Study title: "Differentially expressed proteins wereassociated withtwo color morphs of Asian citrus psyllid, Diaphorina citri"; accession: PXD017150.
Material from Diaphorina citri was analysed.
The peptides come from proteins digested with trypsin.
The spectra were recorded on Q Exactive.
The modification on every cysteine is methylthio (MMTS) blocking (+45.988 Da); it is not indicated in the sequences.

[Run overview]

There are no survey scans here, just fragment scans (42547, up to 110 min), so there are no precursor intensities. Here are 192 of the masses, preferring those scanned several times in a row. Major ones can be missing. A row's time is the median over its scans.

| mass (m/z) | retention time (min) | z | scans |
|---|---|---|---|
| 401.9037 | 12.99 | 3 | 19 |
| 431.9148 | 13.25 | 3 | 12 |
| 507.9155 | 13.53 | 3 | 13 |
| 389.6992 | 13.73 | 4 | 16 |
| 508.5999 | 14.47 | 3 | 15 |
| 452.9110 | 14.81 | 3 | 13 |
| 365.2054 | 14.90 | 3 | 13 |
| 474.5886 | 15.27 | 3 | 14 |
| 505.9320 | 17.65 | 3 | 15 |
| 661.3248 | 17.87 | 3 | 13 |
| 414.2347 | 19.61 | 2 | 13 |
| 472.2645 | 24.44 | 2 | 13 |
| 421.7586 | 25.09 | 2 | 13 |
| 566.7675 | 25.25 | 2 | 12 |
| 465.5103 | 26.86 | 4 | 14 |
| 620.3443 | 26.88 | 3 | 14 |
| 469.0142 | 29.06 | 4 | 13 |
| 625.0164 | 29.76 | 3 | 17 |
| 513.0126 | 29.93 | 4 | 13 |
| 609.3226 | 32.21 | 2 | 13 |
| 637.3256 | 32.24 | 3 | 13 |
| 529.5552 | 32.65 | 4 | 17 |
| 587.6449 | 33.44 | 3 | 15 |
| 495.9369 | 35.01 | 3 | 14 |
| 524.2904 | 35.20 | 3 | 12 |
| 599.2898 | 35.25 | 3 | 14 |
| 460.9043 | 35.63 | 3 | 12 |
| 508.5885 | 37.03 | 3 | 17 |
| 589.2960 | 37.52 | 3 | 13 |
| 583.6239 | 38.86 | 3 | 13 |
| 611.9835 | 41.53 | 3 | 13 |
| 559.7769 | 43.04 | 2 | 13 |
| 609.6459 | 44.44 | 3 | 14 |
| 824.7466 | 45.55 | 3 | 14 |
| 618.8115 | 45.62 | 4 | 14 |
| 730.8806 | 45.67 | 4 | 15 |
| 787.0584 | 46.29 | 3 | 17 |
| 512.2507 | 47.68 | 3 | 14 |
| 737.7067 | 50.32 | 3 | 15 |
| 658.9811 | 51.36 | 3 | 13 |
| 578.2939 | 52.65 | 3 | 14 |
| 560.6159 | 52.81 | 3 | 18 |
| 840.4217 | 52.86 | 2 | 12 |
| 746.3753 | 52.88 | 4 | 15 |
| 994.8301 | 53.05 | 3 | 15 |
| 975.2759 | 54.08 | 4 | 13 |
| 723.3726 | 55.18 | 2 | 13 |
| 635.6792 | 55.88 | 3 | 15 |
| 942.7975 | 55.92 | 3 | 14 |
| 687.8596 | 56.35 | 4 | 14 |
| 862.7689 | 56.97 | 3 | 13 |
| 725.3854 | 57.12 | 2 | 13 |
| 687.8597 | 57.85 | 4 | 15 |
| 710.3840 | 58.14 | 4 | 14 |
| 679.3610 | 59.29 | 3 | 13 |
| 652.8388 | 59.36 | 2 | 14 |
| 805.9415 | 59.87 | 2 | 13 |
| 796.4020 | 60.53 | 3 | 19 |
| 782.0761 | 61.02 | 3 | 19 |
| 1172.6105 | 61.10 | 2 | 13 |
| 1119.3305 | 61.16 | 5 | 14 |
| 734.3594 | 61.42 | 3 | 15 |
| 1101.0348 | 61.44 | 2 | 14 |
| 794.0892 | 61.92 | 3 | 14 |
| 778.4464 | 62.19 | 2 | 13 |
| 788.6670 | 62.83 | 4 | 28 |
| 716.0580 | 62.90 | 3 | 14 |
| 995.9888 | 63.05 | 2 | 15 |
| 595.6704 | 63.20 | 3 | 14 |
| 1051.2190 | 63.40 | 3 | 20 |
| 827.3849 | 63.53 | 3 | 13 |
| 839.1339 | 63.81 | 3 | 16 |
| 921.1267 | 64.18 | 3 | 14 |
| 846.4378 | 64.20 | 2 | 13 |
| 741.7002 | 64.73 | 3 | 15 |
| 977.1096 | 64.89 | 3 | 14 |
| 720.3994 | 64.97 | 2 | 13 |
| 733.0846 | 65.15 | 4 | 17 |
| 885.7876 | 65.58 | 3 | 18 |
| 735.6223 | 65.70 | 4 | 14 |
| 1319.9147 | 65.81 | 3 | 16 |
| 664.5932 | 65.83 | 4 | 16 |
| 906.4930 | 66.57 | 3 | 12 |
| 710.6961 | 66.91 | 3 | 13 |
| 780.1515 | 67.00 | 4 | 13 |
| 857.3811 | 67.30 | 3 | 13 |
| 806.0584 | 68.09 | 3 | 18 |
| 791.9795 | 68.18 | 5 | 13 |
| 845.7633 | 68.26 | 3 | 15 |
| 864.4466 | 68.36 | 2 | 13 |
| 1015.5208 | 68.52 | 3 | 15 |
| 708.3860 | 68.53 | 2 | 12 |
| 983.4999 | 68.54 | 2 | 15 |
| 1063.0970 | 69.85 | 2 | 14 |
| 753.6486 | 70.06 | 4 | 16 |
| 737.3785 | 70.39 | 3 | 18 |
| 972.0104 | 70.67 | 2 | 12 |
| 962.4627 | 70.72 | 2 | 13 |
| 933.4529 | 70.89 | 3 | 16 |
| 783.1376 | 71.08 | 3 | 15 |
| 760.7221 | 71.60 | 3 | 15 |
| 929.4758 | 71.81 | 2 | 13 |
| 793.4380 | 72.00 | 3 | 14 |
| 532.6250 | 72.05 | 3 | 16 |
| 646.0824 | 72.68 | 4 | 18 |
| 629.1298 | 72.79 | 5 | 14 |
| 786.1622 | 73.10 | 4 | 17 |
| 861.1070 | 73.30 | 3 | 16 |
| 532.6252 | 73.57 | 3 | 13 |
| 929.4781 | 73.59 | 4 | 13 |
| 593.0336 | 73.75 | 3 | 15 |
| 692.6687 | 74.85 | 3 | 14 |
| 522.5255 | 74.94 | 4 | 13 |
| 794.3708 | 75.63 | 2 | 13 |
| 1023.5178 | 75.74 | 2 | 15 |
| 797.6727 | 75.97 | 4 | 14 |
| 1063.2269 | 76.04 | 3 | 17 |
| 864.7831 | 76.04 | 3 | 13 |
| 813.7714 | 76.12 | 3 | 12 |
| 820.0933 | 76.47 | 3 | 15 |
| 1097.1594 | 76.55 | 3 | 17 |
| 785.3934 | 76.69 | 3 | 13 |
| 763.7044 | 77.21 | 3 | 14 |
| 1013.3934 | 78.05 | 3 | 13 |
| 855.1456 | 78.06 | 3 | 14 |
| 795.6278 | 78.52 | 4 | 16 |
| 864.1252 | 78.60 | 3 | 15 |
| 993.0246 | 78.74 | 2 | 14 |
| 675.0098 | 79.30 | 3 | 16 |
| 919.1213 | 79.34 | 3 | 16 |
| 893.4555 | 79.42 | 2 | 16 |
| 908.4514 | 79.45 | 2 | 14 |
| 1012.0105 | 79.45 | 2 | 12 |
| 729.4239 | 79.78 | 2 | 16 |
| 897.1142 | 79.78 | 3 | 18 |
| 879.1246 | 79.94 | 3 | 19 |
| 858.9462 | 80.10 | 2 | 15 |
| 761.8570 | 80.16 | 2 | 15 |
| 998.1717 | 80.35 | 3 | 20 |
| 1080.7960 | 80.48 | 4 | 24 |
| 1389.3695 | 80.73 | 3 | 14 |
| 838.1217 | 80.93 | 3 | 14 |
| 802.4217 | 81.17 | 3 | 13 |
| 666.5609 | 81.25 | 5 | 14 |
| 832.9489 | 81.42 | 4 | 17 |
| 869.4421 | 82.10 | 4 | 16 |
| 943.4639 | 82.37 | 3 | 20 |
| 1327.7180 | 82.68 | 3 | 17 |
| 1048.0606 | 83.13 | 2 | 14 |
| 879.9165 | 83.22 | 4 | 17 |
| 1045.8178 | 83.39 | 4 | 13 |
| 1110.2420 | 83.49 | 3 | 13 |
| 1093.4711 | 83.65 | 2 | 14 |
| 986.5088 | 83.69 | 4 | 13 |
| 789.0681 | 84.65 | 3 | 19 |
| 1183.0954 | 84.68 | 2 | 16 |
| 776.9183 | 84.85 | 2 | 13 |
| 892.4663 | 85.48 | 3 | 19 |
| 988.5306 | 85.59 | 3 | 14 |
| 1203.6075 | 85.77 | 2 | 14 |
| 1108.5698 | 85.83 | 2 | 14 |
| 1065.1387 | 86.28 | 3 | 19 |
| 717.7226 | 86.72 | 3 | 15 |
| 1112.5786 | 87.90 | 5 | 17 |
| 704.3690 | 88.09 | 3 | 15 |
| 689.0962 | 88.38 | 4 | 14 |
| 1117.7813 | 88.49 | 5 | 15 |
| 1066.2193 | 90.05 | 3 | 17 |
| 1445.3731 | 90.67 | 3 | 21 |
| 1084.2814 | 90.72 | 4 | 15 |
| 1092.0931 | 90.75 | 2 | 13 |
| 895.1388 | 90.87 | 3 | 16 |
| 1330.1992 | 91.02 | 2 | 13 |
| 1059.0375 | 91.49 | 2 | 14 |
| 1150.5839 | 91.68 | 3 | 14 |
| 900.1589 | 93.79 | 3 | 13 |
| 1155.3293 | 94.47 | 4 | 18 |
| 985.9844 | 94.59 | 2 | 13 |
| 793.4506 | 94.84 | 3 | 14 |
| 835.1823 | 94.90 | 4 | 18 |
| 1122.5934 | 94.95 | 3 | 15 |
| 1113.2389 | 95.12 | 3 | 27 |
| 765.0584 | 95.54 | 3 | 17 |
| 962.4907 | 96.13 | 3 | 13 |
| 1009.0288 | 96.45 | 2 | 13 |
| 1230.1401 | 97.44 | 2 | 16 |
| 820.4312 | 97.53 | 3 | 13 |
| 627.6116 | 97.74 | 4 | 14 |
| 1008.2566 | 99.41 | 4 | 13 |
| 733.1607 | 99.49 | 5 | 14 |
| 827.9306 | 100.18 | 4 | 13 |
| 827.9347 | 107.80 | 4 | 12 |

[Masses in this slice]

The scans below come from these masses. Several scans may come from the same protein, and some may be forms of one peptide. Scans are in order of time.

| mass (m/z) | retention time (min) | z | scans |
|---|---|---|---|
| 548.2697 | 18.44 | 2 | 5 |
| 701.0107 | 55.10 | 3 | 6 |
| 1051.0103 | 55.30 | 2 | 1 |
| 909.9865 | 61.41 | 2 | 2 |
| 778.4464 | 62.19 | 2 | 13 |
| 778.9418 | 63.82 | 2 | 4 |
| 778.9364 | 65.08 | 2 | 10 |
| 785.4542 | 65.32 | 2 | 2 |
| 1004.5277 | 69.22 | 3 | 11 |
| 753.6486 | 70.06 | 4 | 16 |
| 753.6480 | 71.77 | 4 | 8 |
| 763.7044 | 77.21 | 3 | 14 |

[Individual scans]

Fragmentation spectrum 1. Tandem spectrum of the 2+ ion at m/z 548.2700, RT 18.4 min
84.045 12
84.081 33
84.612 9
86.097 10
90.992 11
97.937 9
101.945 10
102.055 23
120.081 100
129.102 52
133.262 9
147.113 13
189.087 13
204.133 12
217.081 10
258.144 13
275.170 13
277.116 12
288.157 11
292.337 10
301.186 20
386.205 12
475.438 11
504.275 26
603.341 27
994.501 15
Peak labels: 84.045 -> immonium E-H2O | 84.081 -> immonium K-NH3 | 102.055 -> a1 | 120.081 -> immonium F | 129.102 -> y1-H2O | 147.113 -> y1 | 189.087 -> a2 | 217.081 -> b2 | 258.144 -> y2-NH3 | 275.170 -> y2 | 277.116 -> int(FE) | 386.205 -> y3-NH3 | 504.275 -> y4 | 603.341 -> y5
Best hit: ESFEVTQQK
Est. probability: 99%
Other possibilities: -

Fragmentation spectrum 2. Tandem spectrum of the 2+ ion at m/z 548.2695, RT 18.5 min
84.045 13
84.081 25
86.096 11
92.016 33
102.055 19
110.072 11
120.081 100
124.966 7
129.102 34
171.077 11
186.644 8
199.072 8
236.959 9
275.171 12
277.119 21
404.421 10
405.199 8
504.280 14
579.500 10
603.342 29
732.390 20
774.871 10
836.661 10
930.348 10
Same precursor as scan 1 and at about the same time. Recurring here: that scan's y2, y4 and y5.
Peak labels: 84.045 -> immonium E-H2O | 84.081 -> immonium K-NH3 | 102.055 -> a1 | 120.081 -> immonium F | 129.102 -> y1-H2O | 199.072 -> b2-H2O | 275.171 -> y2 | 277.119 -> int(FE) | 504.280 -> y4 | 603.342 -> y5 | 732.390 -> y6
Best hit: ESFEVTQQK
Est. probability: 99%
Other possibilities: -

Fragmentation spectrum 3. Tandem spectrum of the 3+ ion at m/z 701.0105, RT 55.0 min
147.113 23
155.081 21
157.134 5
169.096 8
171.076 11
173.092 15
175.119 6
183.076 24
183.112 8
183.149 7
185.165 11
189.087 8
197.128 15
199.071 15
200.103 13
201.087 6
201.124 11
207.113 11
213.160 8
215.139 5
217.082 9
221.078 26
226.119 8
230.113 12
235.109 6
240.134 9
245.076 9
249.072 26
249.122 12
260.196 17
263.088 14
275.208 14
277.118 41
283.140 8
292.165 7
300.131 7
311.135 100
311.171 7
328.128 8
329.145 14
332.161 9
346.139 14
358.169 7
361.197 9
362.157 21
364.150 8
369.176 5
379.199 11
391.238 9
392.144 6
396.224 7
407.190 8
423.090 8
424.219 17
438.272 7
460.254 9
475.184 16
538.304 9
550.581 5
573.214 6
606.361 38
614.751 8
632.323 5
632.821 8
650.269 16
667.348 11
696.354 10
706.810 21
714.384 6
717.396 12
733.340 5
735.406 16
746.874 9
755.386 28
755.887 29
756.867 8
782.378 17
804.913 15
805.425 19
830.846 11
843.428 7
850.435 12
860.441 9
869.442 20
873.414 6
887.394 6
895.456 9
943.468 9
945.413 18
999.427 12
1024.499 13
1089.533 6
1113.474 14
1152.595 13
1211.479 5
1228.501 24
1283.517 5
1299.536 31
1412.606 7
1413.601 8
Peak labels: 147.113 -> y1 | 189.087 -> a2 | 199.071 -> b2-H2O | 217.082 -> b2 | 260.196 -> y2 | 346.139 -> b3-H2O | 358.169 -> int(TQQ) | 364.150 -> b3 | 391.238 -> y3 | 392.144 -> int(DEF) | 475.184 -> b4-H2O | 538.304 -> y4 | 632.323 -> y10-NH3^2 | 632.821 -> y10-NH3^2 13C | 667.348 -> y5 | 696.354 -> y11-NH3^2 | 746.874 -> y12-NH3^2 | 755.386 -> y12^2 | 755.887 -> y12^2 13C | 782.378 -> y6 | 804.913 -> y13^2 | 860.441 -> y14-H2O^2 | 869.442 -> y14^2 | 895.456 -> y7 | 1024.499 -> y8 | 1152.595 -> y9
Best hit: ESFEVTQQKEIDEFMIK
Est. probability: 99%
Other possibilities: -
Probable second peptide in the scan: EAQLCVLADNCDEPAYKK, 3+, precursor 701.31. Ions: 201.087 -> b2 | 275.208 -> y2 | 329.145 -> b3 | 438.272 -> y3 | 606.361 -> y5 | 735.406 -> y6 | 850.435 -> y7 | 999.427 -> y8 | 1113.474 -> y9 | 1228.501 -> y10 | 1299.536 -> y11

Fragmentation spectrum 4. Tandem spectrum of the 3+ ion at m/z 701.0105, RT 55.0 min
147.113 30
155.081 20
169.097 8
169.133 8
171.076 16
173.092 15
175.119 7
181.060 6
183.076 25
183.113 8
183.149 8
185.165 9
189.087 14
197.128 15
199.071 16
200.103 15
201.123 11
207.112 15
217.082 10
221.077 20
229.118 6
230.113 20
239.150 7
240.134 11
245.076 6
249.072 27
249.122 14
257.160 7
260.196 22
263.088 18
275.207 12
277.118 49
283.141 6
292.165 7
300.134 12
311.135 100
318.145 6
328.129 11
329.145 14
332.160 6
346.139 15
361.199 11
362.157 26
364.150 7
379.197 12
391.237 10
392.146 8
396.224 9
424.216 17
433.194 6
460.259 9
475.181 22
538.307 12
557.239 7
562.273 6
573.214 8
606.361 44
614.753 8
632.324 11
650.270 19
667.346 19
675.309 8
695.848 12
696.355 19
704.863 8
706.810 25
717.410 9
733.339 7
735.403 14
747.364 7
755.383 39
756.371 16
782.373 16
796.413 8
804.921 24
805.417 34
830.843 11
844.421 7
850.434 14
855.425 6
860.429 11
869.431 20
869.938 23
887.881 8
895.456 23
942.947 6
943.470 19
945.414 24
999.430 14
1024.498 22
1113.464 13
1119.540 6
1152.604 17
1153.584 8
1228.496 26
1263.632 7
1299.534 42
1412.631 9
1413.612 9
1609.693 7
Same precursor as scan 3 and at about the same time. Recurring here: that scan's y5, y6, y7, y8, y9, y12^2, y13^2 and y14^2.
Peak labels: 147.113 -> y1 | 189.087 -> a2 | 199.071 -> b2-H2O | 217.082 -> b2 | 260.196 -> y2 | 346.139 -> b3-H2O | 364.150 -> b3 | 391.237 -> y3 | 392.146 -> int(DEF) | 475.181 -> b4-H2O | 538.307 -> y4 | 667.346 -> y5 | 695.848 -> y11-H2O^2 | 696.355 -> y11-H2O^2 13C | 704.863 -> y11^2 | 755.383 -> y12^2 | 782.373 -> y6 | 804.921 -> y13^2 | 805.417 -> y13^2 13C | 860.429 -> y14-H2O^2 | 869.431 -> y14^2 | 869.938 -> y14^2 13C | 895.456 -> y7 | 1024.498 -> y8 | 1152.604 -> y9 | 1263.632 -> y10-NH3
Best hit: ESFEVTQQKEIDEFMIK
Est. probability: 99%
Other possibilities: -
Probable second peptide in the scan: EAQLCVLADNCDEPAYKK, 3+, precursor 701.31. Ions: 275.207 -> y2 | 329.145 -> b3 | 606.361 -> y5 | 735.403 -> y6 | 850.434 -> y7 | 999.430 -> y8 | 1113.464 -> y9 | 1228.496 -> y10 | 1299.534 -> y11

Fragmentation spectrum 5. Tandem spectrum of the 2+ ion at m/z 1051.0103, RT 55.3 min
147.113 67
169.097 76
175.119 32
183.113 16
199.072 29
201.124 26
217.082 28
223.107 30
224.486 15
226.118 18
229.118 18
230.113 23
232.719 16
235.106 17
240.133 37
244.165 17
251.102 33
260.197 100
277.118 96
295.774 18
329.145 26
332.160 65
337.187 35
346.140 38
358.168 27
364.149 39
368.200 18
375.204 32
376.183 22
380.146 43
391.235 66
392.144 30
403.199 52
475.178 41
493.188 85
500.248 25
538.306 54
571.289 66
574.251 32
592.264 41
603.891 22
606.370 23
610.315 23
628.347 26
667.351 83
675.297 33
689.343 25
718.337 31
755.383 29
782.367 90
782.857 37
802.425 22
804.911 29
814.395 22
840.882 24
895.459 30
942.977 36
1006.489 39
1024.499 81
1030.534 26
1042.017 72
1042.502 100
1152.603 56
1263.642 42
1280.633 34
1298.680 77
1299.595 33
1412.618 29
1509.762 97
Same neutral mass as scan 3, in a different charge state and at about the same time. The peaks in common include that scan's y4, y5, y6, y7, y8, y9, y12^2 and y13^2.
Peak labels: 147.113 -> y1 | 183.113 -> int(VT-H2O) | 199.072 -> b2-H2O | 201.124 -> int(VT) | 217.082 -> b2 | 229.118 -> int(EV) | 230.113 -> int(TQ) | 235.106 -> int(SF) | 260.197 -> y2 | 277.118 -> int(FE) | 346.140 -> b3-H2O | 364.149 -> b3 | 391.235 -> y3 | 392.144 -> int(DEF) | 475.178 -> b4-H2O | 493.188 -> b4 | 538.306 -> y4 | 574.251 -> b5-H2O | 592.264 -> b5 | 667.351 -> y5 | 675.297 -> b6-H2O | 755.383 -> y12^2 | 782.367 -> y6 | 804.911 -> y13^2 | 895.459 -> y7 | 942.977 -> y15^2 | 1006.489 -> y8-H2O | 1024.499 -> y8 | 1042.017 -> p-H2O^2 | 1042.502 -> p-NH3^2 | 1152.603 -> y9 | 1263.642 -> y10-NH3 | 1280.633 -> y10 | 1509.762 -> y12
Best hit: ESFEVTQQKEIDEFMIK
Est. probability: 99%
Other possibilities: -

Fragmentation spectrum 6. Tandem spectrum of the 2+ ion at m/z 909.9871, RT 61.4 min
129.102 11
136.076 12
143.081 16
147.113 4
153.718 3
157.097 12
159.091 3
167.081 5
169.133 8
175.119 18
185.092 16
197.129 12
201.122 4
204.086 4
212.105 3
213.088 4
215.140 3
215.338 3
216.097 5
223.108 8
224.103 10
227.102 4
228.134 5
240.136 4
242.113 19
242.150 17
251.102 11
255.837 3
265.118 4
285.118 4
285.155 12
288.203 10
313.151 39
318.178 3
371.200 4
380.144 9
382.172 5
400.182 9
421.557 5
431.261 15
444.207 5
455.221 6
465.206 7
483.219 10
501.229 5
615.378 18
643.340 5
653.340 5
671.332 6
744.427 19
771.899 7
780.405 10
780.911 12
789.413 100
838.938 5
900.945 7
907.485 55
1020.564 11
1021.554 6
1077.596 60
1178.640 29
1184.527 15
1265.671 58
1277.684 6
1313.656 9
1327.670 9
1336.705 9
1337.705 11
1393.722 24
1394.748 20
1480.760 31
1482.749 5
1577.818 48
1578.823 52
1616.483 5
Peak labels: 136.076 -> immonium Y | 143.081 -> b2 | 157.097 -> int(PS-CO) | 167.081 -> int(PS-H2O) | 169.133 -> int(VP-CO) | 175.119 -> y1 | 185.092 -> int(PS) | 197.129 -> int(VP) | 216.097 -> int(SGA) | 224.103 -> int(PSG-H2O) | 242.113 -> int(PSG) | 242.150 -> b3 | 288.203 -> y2 | 313.151 -> int(PSGA) | 400.182 -> int(PSGAS) | 431.261 -> y3 | 501.229 -> int(PSGAST) | 615.378 -> y5 | 744.427 -> y6 | 780.405 -> y15-H2O^2 | 780.911 -> y15-H2O^2 13C | 789.413 -> y15^2 | 838.938 -> y16^2 | 907.485 -> y7 | 1020.564 -> y8 | 1077.596 -> y9 | 1178.640 -> y10 | 1265.671 -> y11 | 1336.705 -> y12 | 1337.705 -> y12 13C | 1393.722 -> y13 | 1480.760 -> y14 | 1577.818 -> y15 | 1578.823 -> y15 13C
Best hit: AAVPSGASTGIYEALE(+14.02)LR
Est. probability: 90%
Other possibilities: -

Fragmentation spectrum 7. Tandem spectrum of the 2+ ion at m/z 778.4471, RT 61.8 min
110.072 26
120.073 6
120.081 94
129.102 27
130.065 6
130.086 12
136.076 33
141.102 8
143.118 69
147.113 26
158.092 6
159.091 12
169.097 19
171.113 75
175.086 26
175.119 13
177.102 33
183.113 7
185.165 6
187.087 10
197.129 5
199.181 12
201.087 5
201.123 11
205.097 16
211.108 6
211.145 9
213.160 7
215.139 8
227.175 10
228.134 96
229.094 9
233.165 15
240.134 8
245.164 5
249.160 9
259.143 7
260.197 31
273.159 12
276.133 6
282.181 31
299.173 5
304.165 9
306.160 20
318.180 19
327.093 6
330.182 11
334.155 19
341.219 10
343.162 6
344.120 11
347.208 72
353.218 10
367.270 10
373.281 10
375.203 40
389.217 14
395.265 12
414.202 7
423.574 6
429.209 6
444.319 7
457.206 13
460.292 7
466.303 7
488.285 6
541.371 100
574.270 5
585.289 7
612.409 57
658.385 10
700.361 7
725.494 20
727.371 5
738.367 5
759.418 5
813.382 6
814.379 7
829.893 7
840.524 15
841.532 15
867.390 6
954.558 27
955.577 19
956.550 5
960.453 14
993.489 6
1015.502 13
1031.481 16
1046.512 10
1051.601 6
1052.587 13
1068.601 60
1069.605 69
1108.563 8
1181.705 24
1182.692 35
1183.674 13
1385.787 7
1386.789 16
Peak labels: 120.081 -> immonium F | 129.102 -> y1-H2O | 130.086 -> y1-NH3 | 141.102 -> int(AP-CO) | 143.118 -> a2 | 147.113 -> y1 | 169.097 -> int(AP) | 171.113 -> b2 | 177.102 -> int(GF-CO) | 199.181 -> int(LL-CO) | 205.097 -> int(GF) | 227.175 -> int(LL) | 228.134 -> b3 | 229.094 -> int(NN) | 240.134 -> int(APA) | 260.197 -> y2 | 282.181 -> int(IAP) | 304.165 -> int(VGF) | 318.180 -> int(GFI) | 343.162 -> int(NDI) | 344.120 -> int(NND) | 347.208 -> a4 | 353.218 -> int(IAPA) | 373.281 -> y3 | 375.203 -> b4 | 395.265 -> int(PALL) | 414.202 -> int(NDIA) | 444.319 -> y4 | 457.206 -> int(INND) | 460.292 -> a5 | 488.285 -> b5 | 541.371 -> y5 | 612.409 -> y6 | 725.494 -> y7 | 813.382 -> b8-H2O | 814.379 -> b8-NH3 | 840.524 -> y8 | 841.532 -> y8 13C | 954.558 -> y9 | 1068.601 -> y10 | 1069.605 -> y10 13C | 1181.705 -> y11 | 1385.787 -> y13
Best hit: AVGFINNDIAPALLK
Est. probability: 99%
Other possibilities: -

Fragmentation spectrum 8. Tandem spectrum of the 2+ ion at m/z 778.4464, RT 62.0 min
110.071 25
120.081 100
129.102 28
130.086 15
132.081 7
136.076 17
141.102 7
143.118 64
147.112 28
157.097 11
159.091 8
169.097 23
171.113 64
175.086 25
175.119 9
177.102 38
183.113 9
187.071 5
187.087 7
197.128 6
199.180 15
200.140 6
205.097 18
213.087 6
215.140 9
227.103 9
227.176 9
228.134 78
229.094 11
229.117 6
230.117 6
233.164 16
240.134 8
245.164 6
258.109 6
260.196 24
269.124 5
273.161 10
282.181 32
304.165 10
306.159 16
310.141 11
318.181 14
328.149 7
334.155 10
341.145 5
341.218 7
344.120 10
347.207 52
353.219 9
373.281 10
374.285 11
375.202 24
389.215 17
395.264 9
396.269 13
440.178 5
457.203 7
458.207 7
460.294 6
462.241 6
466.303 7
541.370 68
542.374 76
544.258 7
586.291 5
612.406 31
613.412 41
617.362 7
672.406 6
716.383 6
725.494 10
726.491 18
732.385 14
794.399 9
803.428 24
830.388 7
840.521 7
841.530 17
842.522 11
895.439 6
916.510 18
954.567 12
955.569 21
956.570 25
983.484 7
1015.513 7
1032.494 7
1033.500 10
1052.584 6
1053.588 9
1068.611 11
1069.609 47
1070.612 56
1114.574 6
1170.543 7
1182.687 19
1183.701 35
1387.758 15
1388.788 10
Same precursor as scan 7 and at about the same time. Shared peaks include that scan's y2, y3, y5, y6, y7, y8, y9 and y10.
Peak labels: 120.081 -> immonium F | 129.102 -> y1-H2O | 130.086 -> y1-NH3 | 143.118 -> a2 | 147.112 -> y1 | 171.113 -> b2 | 200.140 -> a3 | 228.134 -> b3 | 240.134 -> int(APA) | 260.196 -> y2 | 282.181 -> int(IAP) | 304.165 -> int(VGF) | 318.181 -> int(GFI) | 344.120 -> int(NND) | 347.207 -> a4 | 353.219 -> int(IAPA) | 373.281 -> y3 | 375.202 -> b4 | 395.264 -> int(PALL) | 457.203 -> int(INND) | 541.370 -> y5 | 612.406 -> y6 | 716.383 -> b7 | 725.494 -> y7 | 840.521 -> y8 | 954.567 -> y9 | 1015.513 -> b10 | 1068.611 -> y10
Best hit: AVGFINNDIAPALLK
Est. probability: 99%
Other possibilities: -

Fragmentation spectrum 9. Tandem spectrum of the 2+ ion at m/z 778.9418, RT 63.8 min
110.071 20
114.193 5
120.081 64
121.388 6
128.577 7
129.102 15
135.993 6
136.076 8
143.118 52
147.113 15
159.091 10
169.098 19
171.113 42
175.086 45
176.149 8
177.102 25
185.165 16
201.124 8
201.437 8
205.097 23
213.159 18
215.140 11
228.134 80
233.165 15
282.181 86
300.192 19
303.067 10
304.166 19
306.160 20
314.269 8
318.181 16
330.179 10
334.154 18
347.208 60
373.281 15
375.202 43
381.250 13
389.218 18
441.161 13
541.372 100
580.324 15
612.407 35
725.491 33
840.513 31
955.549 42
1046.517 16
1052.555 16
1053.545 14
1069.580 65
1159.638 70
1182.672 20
Against scan 7, the neutral mass is about 0.99 Da heavier. The peaks in common include that scan's b3, b4, y1, y3, y5, y6, y7 and y8. Moved by the same mass: scan 7's y9 to 955.549, y10 to 1069.580, y11 to 1182.672.
Peak labels: 120.081 -> immonium F | 129.102 -> y1-H2O | 143.118 -> a2 | 147.113 -> y1 | 169.098 -> int(AP) | 171.113 -> b2 | 177.102 -> int(GF-CO) | 205.097 -> int(GF) | 228.134 -> b3 | 282.181 -> int(IAP) | 304.166 -> int(VGF) | 318.181 -> int(GFI) | 347.208 -> a4 | 373.281 -> y3 | 375.202 -> b4 | 541.372 -> y5 | 612.407 -> y6 | 725.491 -> y7 | 840.513 -> y8 | 955.549 -> y9 | 1052.555 -> y10-NH3 | 1069.580 -> y10 | 1182.672 -> y11
Best hit: AVGFINN(+0.98)DIAPALLK
Est. probability: 98%
Other possibilities: -

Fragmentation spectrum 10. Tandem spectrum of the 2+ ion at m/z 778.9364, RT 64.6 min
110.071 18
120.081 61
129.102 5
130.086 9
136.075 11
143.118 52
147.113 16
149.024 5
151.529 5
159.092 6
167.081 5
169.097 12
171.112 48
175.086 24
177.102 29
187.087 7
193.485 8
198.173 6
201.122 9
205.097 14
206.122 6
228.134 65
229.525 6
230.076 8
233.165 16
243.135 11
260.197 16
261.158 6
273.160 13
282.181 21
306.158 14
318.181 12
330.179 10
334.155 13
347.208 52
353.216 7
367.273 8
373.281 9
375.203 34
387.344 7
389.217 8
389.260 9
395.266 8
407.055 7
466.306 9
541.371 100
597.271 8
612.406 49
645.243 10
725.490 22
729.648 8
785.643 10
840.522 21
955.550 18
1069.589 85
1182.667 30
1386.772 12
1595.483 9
The same precursor as scan 9. The peaks in common include that scan's y3, y5, y6, y7, y8, y9, y10 and y11.
Peak labels: 120.081 -> immonium F | 129.102 -> y1-H2O | 130.086 -> y1-NH3 | 143.118 -> a2 | 147.113 -> y1 | 169.097 -> int(AP) | 171.112 -> b2 | 177.102 -> int(GF-CO) | 205.097 -> int(GF) | 228.134 -> b3 | 230.076 -> int(NN(+0.98)) | 233.165 -> int(FI-CO) | 260.197 -> y2 | 261.158 -> int(FI) | 282.181 -> int(IAP) | 318.181 -> int(GFI) | 347.208 -> a4 | 353.216 -> int(IAPA) | 373.281 -> y3 | 375.203 -> b4 | 395.266 -> int(PALL) | 541.371 -> y5 | 612.406 -> y6 | 725.490 -> y7 | 840.522 -> y8 | 955.550 -> y9 | 1069.589 -> y10 | 1182.667 -> y11 | 1386.772 -> y13
Best hit: AVGFINN(+0.98)DIAPALLK
Est. probability: 98%
Other possibilities: -

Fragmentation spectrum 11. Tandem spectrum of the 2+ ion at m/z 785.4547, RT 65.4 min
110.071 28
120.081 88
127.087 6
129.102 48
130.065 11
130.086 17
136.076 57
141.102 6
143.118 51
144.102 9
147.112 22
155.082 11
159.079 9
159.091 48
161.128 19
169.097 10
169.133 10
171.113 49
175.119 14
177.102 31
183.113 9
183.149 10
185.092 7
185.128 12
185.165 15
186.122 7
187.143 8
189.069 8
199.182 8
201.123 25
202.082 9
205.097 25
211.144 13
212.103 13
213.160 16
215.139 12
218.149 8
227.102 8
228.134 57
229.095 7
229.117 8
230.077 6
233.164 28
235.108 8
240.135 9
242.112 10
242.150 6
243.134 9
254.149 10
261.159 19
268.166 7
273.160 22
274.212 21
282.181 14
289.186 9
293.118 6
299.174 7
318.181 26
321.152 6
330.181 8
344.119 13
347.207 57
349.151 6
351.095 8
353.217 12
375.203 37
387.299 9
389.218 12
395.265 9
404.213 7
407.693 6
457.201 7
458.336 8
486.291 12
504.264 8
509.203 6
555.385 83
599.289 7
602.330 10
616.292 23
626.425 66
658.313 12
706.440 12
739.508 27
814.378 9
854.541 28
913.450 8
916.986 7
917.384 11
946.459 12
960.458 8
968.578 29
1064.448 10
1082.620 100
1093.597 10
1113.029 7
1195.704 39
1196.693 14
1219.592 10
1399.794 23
Peak labels: no assignments
Best hit: unknown

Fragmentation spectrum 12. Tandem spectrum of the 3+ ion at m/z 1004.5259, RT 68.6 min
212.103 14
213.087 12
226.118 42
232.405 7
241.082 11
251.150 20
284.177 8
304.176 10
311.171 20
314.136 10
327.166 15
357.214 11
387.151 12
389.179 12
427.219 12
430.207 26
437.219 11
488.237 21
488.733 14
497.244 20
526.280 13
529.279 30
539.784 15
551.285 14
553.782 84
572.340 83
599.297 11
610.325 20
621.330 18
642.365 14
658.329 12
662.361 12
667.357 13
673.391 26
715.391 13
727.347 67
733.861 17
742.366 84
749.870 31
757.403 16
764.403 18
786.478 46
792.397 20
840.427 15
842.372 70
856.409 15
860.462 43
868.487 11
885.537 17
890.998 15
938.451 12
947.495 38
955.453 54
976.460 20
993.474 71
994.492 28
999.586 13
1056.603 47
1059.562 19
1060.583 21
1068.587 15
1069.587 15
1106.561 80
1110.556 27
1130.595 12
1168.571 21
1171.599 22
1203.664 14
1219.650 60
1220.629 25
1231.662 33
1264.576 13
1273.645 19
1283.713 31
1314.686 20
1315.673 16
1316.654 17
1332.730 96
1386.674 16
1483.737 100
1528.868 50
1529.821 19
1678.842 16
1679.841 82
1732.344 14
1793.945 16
Peak labels: 251.150 -> b2 | 304.176 -> b3-H2O | 311.171 -> b6^2 | 430.207 -> int(PAFN) | 437.219 -> b4 | 488.237 -> b10-H2O^2 | 488.733 -> b10-NH3^2 | 497.244 -> b10^2 | 526.280 -> y5 | 529.279 -> int(PAFNV) | 553.782 -> b11^2 | 610.325 -> b12^2 | 621.330 -> b6 | 642.365 -> int(PAFNVI) | 658.329 -> y13^2 | 715.391 -> b14^2 | 727.347 -> y8 | 733.861 -> y15-NH3^2 | 742.366 -> y15^2 | 764.403 -> a8 | 792.397 -> b8 | 840.427 -> y17^2 | 842.372 -> y9 | 955.453 -> y10 | 976.460 -> b10-NH3 | 993.474 -> b10 | 1106.561 -> b11 | 1168.571 -> y12 | 1219.650 -> b12 | 1231.662 -> y25^2 | 1332.730 -> b13 | 1386.674 -> y14 | 1483.737 -> y15 | 1528.868 -> b15 | 1679.841 -> y17
Best hit: HLADLAGNSNIILPVPAFNVIN(+0.98)GGSHAGNK
Est. probability: 99%
Other possibilities: -

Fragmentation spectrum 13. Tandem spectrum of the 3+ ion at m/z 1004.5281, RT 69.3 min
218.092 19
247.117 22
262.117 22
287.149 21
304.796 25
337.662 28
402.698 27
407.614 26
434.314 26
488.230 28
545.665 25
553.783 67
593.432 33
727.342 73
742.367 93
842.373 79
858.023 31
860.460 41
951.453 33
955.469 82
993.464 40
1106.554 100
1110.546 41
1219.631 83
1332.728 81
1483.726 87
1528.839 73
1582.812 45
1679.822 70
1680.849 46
The same precursor as scan 12. Recurring here: scan 12's b13, b15, y8, y9, y10, y15, y15^2 and y17.
Peak labels: 262.117 -> int(FN) | 488.230 -> b10-H2O^2 | 553.783 -> b11^2 | 727.342 -> y8 | 742.367 -> y15^2 | 842.373 -> y9 | 955.469 -> y10 | 993.464 -> b10 | 1106.554 -> b11 | 1219.631 -> b12 | 1332.728 -> b13 | 1483.726 -> y15 | 1528.839 -> b15 | 1582.812 -> y16 | 1679.822 -> y17
Best hit: HLADLAGNSNIILPVPAFNVIN(+0.98)GGSHAGNK
Est. probability: 90%
Other possibilities: -

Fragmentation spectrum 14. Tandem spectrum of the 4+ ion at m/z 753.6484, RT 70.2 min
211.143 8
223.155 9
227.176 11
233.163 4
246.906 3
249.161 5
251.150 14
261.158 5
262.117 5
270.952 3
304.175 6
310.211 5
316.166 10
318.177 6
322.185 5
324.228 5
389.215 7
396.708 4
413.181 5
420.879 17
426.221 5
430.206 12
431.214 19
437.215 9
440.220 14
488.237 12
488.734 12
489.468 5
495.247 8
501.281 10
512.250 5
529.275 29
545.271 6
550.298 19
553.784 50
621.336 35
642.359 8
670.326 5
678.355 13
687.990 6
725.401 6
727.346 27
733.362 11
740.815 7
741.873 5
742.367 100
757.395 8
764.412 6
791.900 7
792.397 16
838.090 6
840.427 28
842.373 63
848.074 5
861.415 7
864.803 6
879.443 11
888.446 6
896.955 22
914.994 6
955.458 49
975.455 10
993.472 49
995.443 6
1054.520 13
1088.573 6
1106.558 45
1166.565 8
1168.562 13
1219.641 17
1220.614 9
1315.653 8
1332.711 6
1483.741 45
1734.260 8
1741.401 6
Same neutral mass as scan 13, at another charge. Shared peaks include that scan's b11^2, b12, b13, y8, y9, y10, y15 and y15^2.
Peak labels: 211.143 -> int(LP) | 223.155 -> a2 | 227.176 -> int(II) | 251.150 -> b2 | 261.158 -> y2 | 262.117 -> int(FN) | 304.175 -> b3-H2O | 310.211 -> int(LPV) | 316.166 -> int(PAF) | 318.177 -> y3 | 322.185 -> b3 | 324.228 -> int(ILP) | 389.215 -> y4 | 396.708 -> b8^2 | 413.181 -> y9-NH3^2 | 430.206 -> int(PAFN) | 431.214 -> b9-H2O^2 | 437.215 -> b4 | 440.220 -> b9^2 | 488.237 -> b10-H2O^2 | 488.734 -> b10-NH3^2 | 495.247 -> y15^3 | 529.275 -> int(PAFNV) | 545.271 -> b11-NH3^2 | 550.298 -> b5 | 553.784 -> b11^2 | 621.336 -> b6 | 642.359 -> int(PAFNVI) | 670.326 -> y7 | 678.355 -> b7 | 727.346 -> y8 | 733.362 -> y15-H2O^2 | 742.367 -> y15^2 | 791.900 -> y16^2 | 792.397 -> b8 | 840.427 -> y17^2 | 842.373 -> y9 | 861.415 -> b9-H2O | 879.443 -> b9 | 888.446 -> y18-NH3^2 | 955.458 -> y10 | 975.455 -> b10-H2O | 993.472 -> b10 | 1054.520 -> y11 | 1106.558 -> b11 | 1168.562 -> y12 | 1219.641 -> b12 | 1315.653 -> y13 | 1332.711 -> b13 | 1483.741 -> y15
Best hit: HLADLAGNSNIILPVPAFNVIN(+0.98)GGSHAGNK
Est. probability: 99%
Other possibilities: -

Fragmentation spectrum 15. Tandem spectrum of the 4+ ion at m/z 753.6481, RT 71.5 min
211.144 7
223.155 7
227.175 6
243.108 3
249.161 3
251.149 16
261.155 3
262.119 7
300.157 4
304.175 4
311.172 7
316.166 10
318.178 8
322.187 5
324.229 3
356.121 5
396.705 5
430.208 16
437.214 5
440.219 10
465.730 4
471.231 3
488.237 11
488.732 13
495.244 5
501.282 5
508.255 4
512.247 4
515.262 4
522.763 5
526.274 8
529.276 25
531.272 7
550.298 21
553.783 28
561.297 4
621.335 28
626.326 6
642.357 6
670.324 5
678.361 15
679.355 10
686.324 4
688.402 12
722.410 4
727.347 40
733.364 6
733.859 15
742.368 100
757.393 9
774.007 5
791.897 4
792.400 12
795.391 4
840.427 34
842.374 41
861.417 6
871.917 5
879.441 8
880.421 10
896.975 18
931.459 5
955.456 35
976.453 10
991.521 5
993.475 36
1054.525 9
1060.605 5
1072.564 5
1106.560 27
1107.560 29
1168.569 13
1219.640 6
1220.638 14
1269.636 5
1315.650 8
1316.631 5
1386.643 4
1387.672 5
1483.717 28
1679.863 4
The same neutral mass as scan 13, in a different charge state, but 2 min later. Shared peaks include scan 13's b11, b11^2, b12, y8, y9, y10, y15 and y15^2.
Peak labels: 211.144 -> int(LP) | 223.155 -> a2 | 227.175 -> int(II) | 243.108 -> int(AGN) | 251.149 -> b2 | 261.155 -> y2 | 262.119 -> int(FN) | 300.157 -> int(LAD) | 304.175 -> b3-H2O | 311.172 -> b6^2 | 316.166 -> int(PAF) | 318.178 -> y3 | 322.187 -> b3 | 324.229 -> int(ILP) | 396.705 -> b8^2 | 430.208 -> int(PAFN) | 437.214 -> b4 | 440.219 -> b9^2 | 488.237 -> b10-H2O^2 | 488.732 -> b10-NH3^2 | 495.244 -> y15^3 | 526.274 -> y5 | 529.276 -> int(PAFNV) | 550.298 -> b5 | 553.783 -> b11^2 | 621.335 -> b6 | 626.326 -> int(PVPAFN) | 642.357 -> int(PAFNVI) | 670.324 -> y7 | 678.361 -> b7 | 727.347 -> y8 | 733.364 -> y15-H2O^2 | 733.859 -> y15-NH3^2 | 742.368 -> y15^2 | 791.897 -> y16^2 | 792.400 -> b8 | 840.427 -> y17^2 | 842.374 -> y9 | 861.417 -> b9-H2O | 879.441 -> b9 | 896.975 -> y18^2 | 955.456 -> y10 | 976.453 -> b10-NH3 | 993.475 -> b10 | 1054.525 -> y11 | 1106.560 -> b11 | 1107.560 -> b11 13C | 1168.569 -> y12 | 1219.640 -> b12 | 1315.650 -> y13 | 1483.717 -> y15 | 1679.863 -> y17
Best hit: HLADLAGNSNIILPVPAFNVIN(+0.98)GGSHAGNK
Est. probability: 99%
Other possibilities: -

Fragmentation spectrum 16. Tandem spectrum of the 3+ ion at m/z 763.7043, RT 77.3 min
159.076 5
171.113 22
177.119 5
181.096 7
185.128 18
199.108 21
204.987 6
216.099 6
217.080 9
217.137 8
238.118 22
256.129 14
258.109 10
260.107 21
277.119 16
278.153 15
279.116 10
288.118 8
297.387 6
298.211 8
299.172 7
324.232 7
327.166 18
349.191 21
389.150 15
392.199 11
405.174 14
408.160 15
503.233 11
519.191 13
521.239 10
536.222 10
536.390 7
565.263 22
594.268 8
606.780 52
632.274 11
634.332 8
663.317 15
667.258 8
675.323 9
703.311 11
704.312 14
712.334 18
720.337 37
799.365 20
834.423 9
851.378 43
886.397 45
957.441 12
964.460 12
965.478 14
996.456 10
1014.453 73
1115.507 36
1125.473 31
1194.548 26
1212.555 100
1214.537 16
Peak labels: 159.076 -> int(TG) | 171.113 -> int(PT-CO) | 181.096 -> int(PT-H2O) | 185.128 -> b2 | 199.108 -> int(PT) | 216.099 -> int(GAS) | 217.080 -> int(SE) | 238.118 -> int(PTG-H2O) | 256.129 -> int(PTG) | 258.109 -> int(QE) | 260.107 -> int(MQ) | 277.119 -> int(EF) | 278.153 -> y2 | 279.116 -> int(FM) | 288.118 -> int(SEA) | 327.166 -> int(PTGA) | 349.191 -> y3 | 389.150 -> int(MQE) | 392.199 -> int(FMI) | 405.174 -> int(QEF) | 408.160 -> int(EFM) | 521.239 -> int(EFMI) | 565.263 -> y5 | 606.780 -> y12^2 | 663.317 -> y13^2 | 703.311 -> b6-NH3 | 712.334 -> y6 | 720.337 -> b6 | 799.365 -> y7 | 851.378 -> b7 | 886.397 -> y8 | 957.441 -> y9 | 964.460 -> b8 | 1014.453 -> y10 | 1115.507 -> y11 | 1194.548 -> y12-H2O | 1212.555 -> y12
Best hit: LAMQEFMILPTGASSFSEAMK
Est. probability: 99%
Other possibilities: -

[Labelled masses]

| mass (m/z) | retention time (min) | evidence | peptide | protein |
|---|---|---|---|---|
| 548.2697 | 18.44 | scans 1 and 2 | ESFEVTQQK | Enolase (A0A3Q0JGQ6) |
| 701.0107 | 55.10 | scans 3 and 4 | ESFEVTQQKEIDEFMIK | Enolase (A0A3Q0JGQ6) |
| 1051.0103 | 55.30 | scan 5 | ESFEVTQQKEIDEFMIK | Enolase (A0A3Q0JGQ6) |
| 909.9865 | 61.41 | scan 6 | AAVPSGASTGIYEALE(+14.02)LR | Enolase (A0A3Q0JGQ6) |
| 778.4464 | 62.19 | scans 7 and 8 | AVGFINNDIAPALLK | Enolase (A0A3Q0JGQ6) |
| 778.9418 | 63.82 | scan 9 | AVGFINN(+0.98)DIAPALLK | Enolase (A0A3Q0JGQ6) |
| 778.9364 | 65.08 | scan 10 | AVGFINN(+0.98)DIAPALLK | Enolase (A0A3Q0JGQ6) |
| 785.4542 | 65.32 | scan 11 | unlabelled | - |
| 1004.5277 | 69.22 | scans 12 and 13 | HLADLAGNSNIILPVPAFNVIN(+0.98)GGSHAGNK | Enolase (A0A3Q0JGQ6) |
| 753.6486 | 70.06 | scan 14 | HLADLAGNSNIILPVPAFNVIN(+0.98)GGSHAGNK | Enolase (A0A3Q0JGQ6) |
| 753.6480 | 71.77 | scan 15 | HLADLAGNSNIILPVPAFNVIN(+0.98)GGSHAGNK | Enolase (A0A3Q0JGQ6) |
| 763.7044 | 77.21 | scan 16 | LAMQEFMILPTGASSFSEAMK | Enolase (A0A3Q0JGQ6) |

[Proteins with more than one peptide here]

- Scans 1, 2, 3, 4, 5, 6, 7, 8, 9, 10, 12, 13, 14, 15 and 16: 6 peptides of Enolase (LOC103518187, A0A3Q0JGQ6). These scans cover residues 48-65, 80-111 and 148-198 of its 453 residues.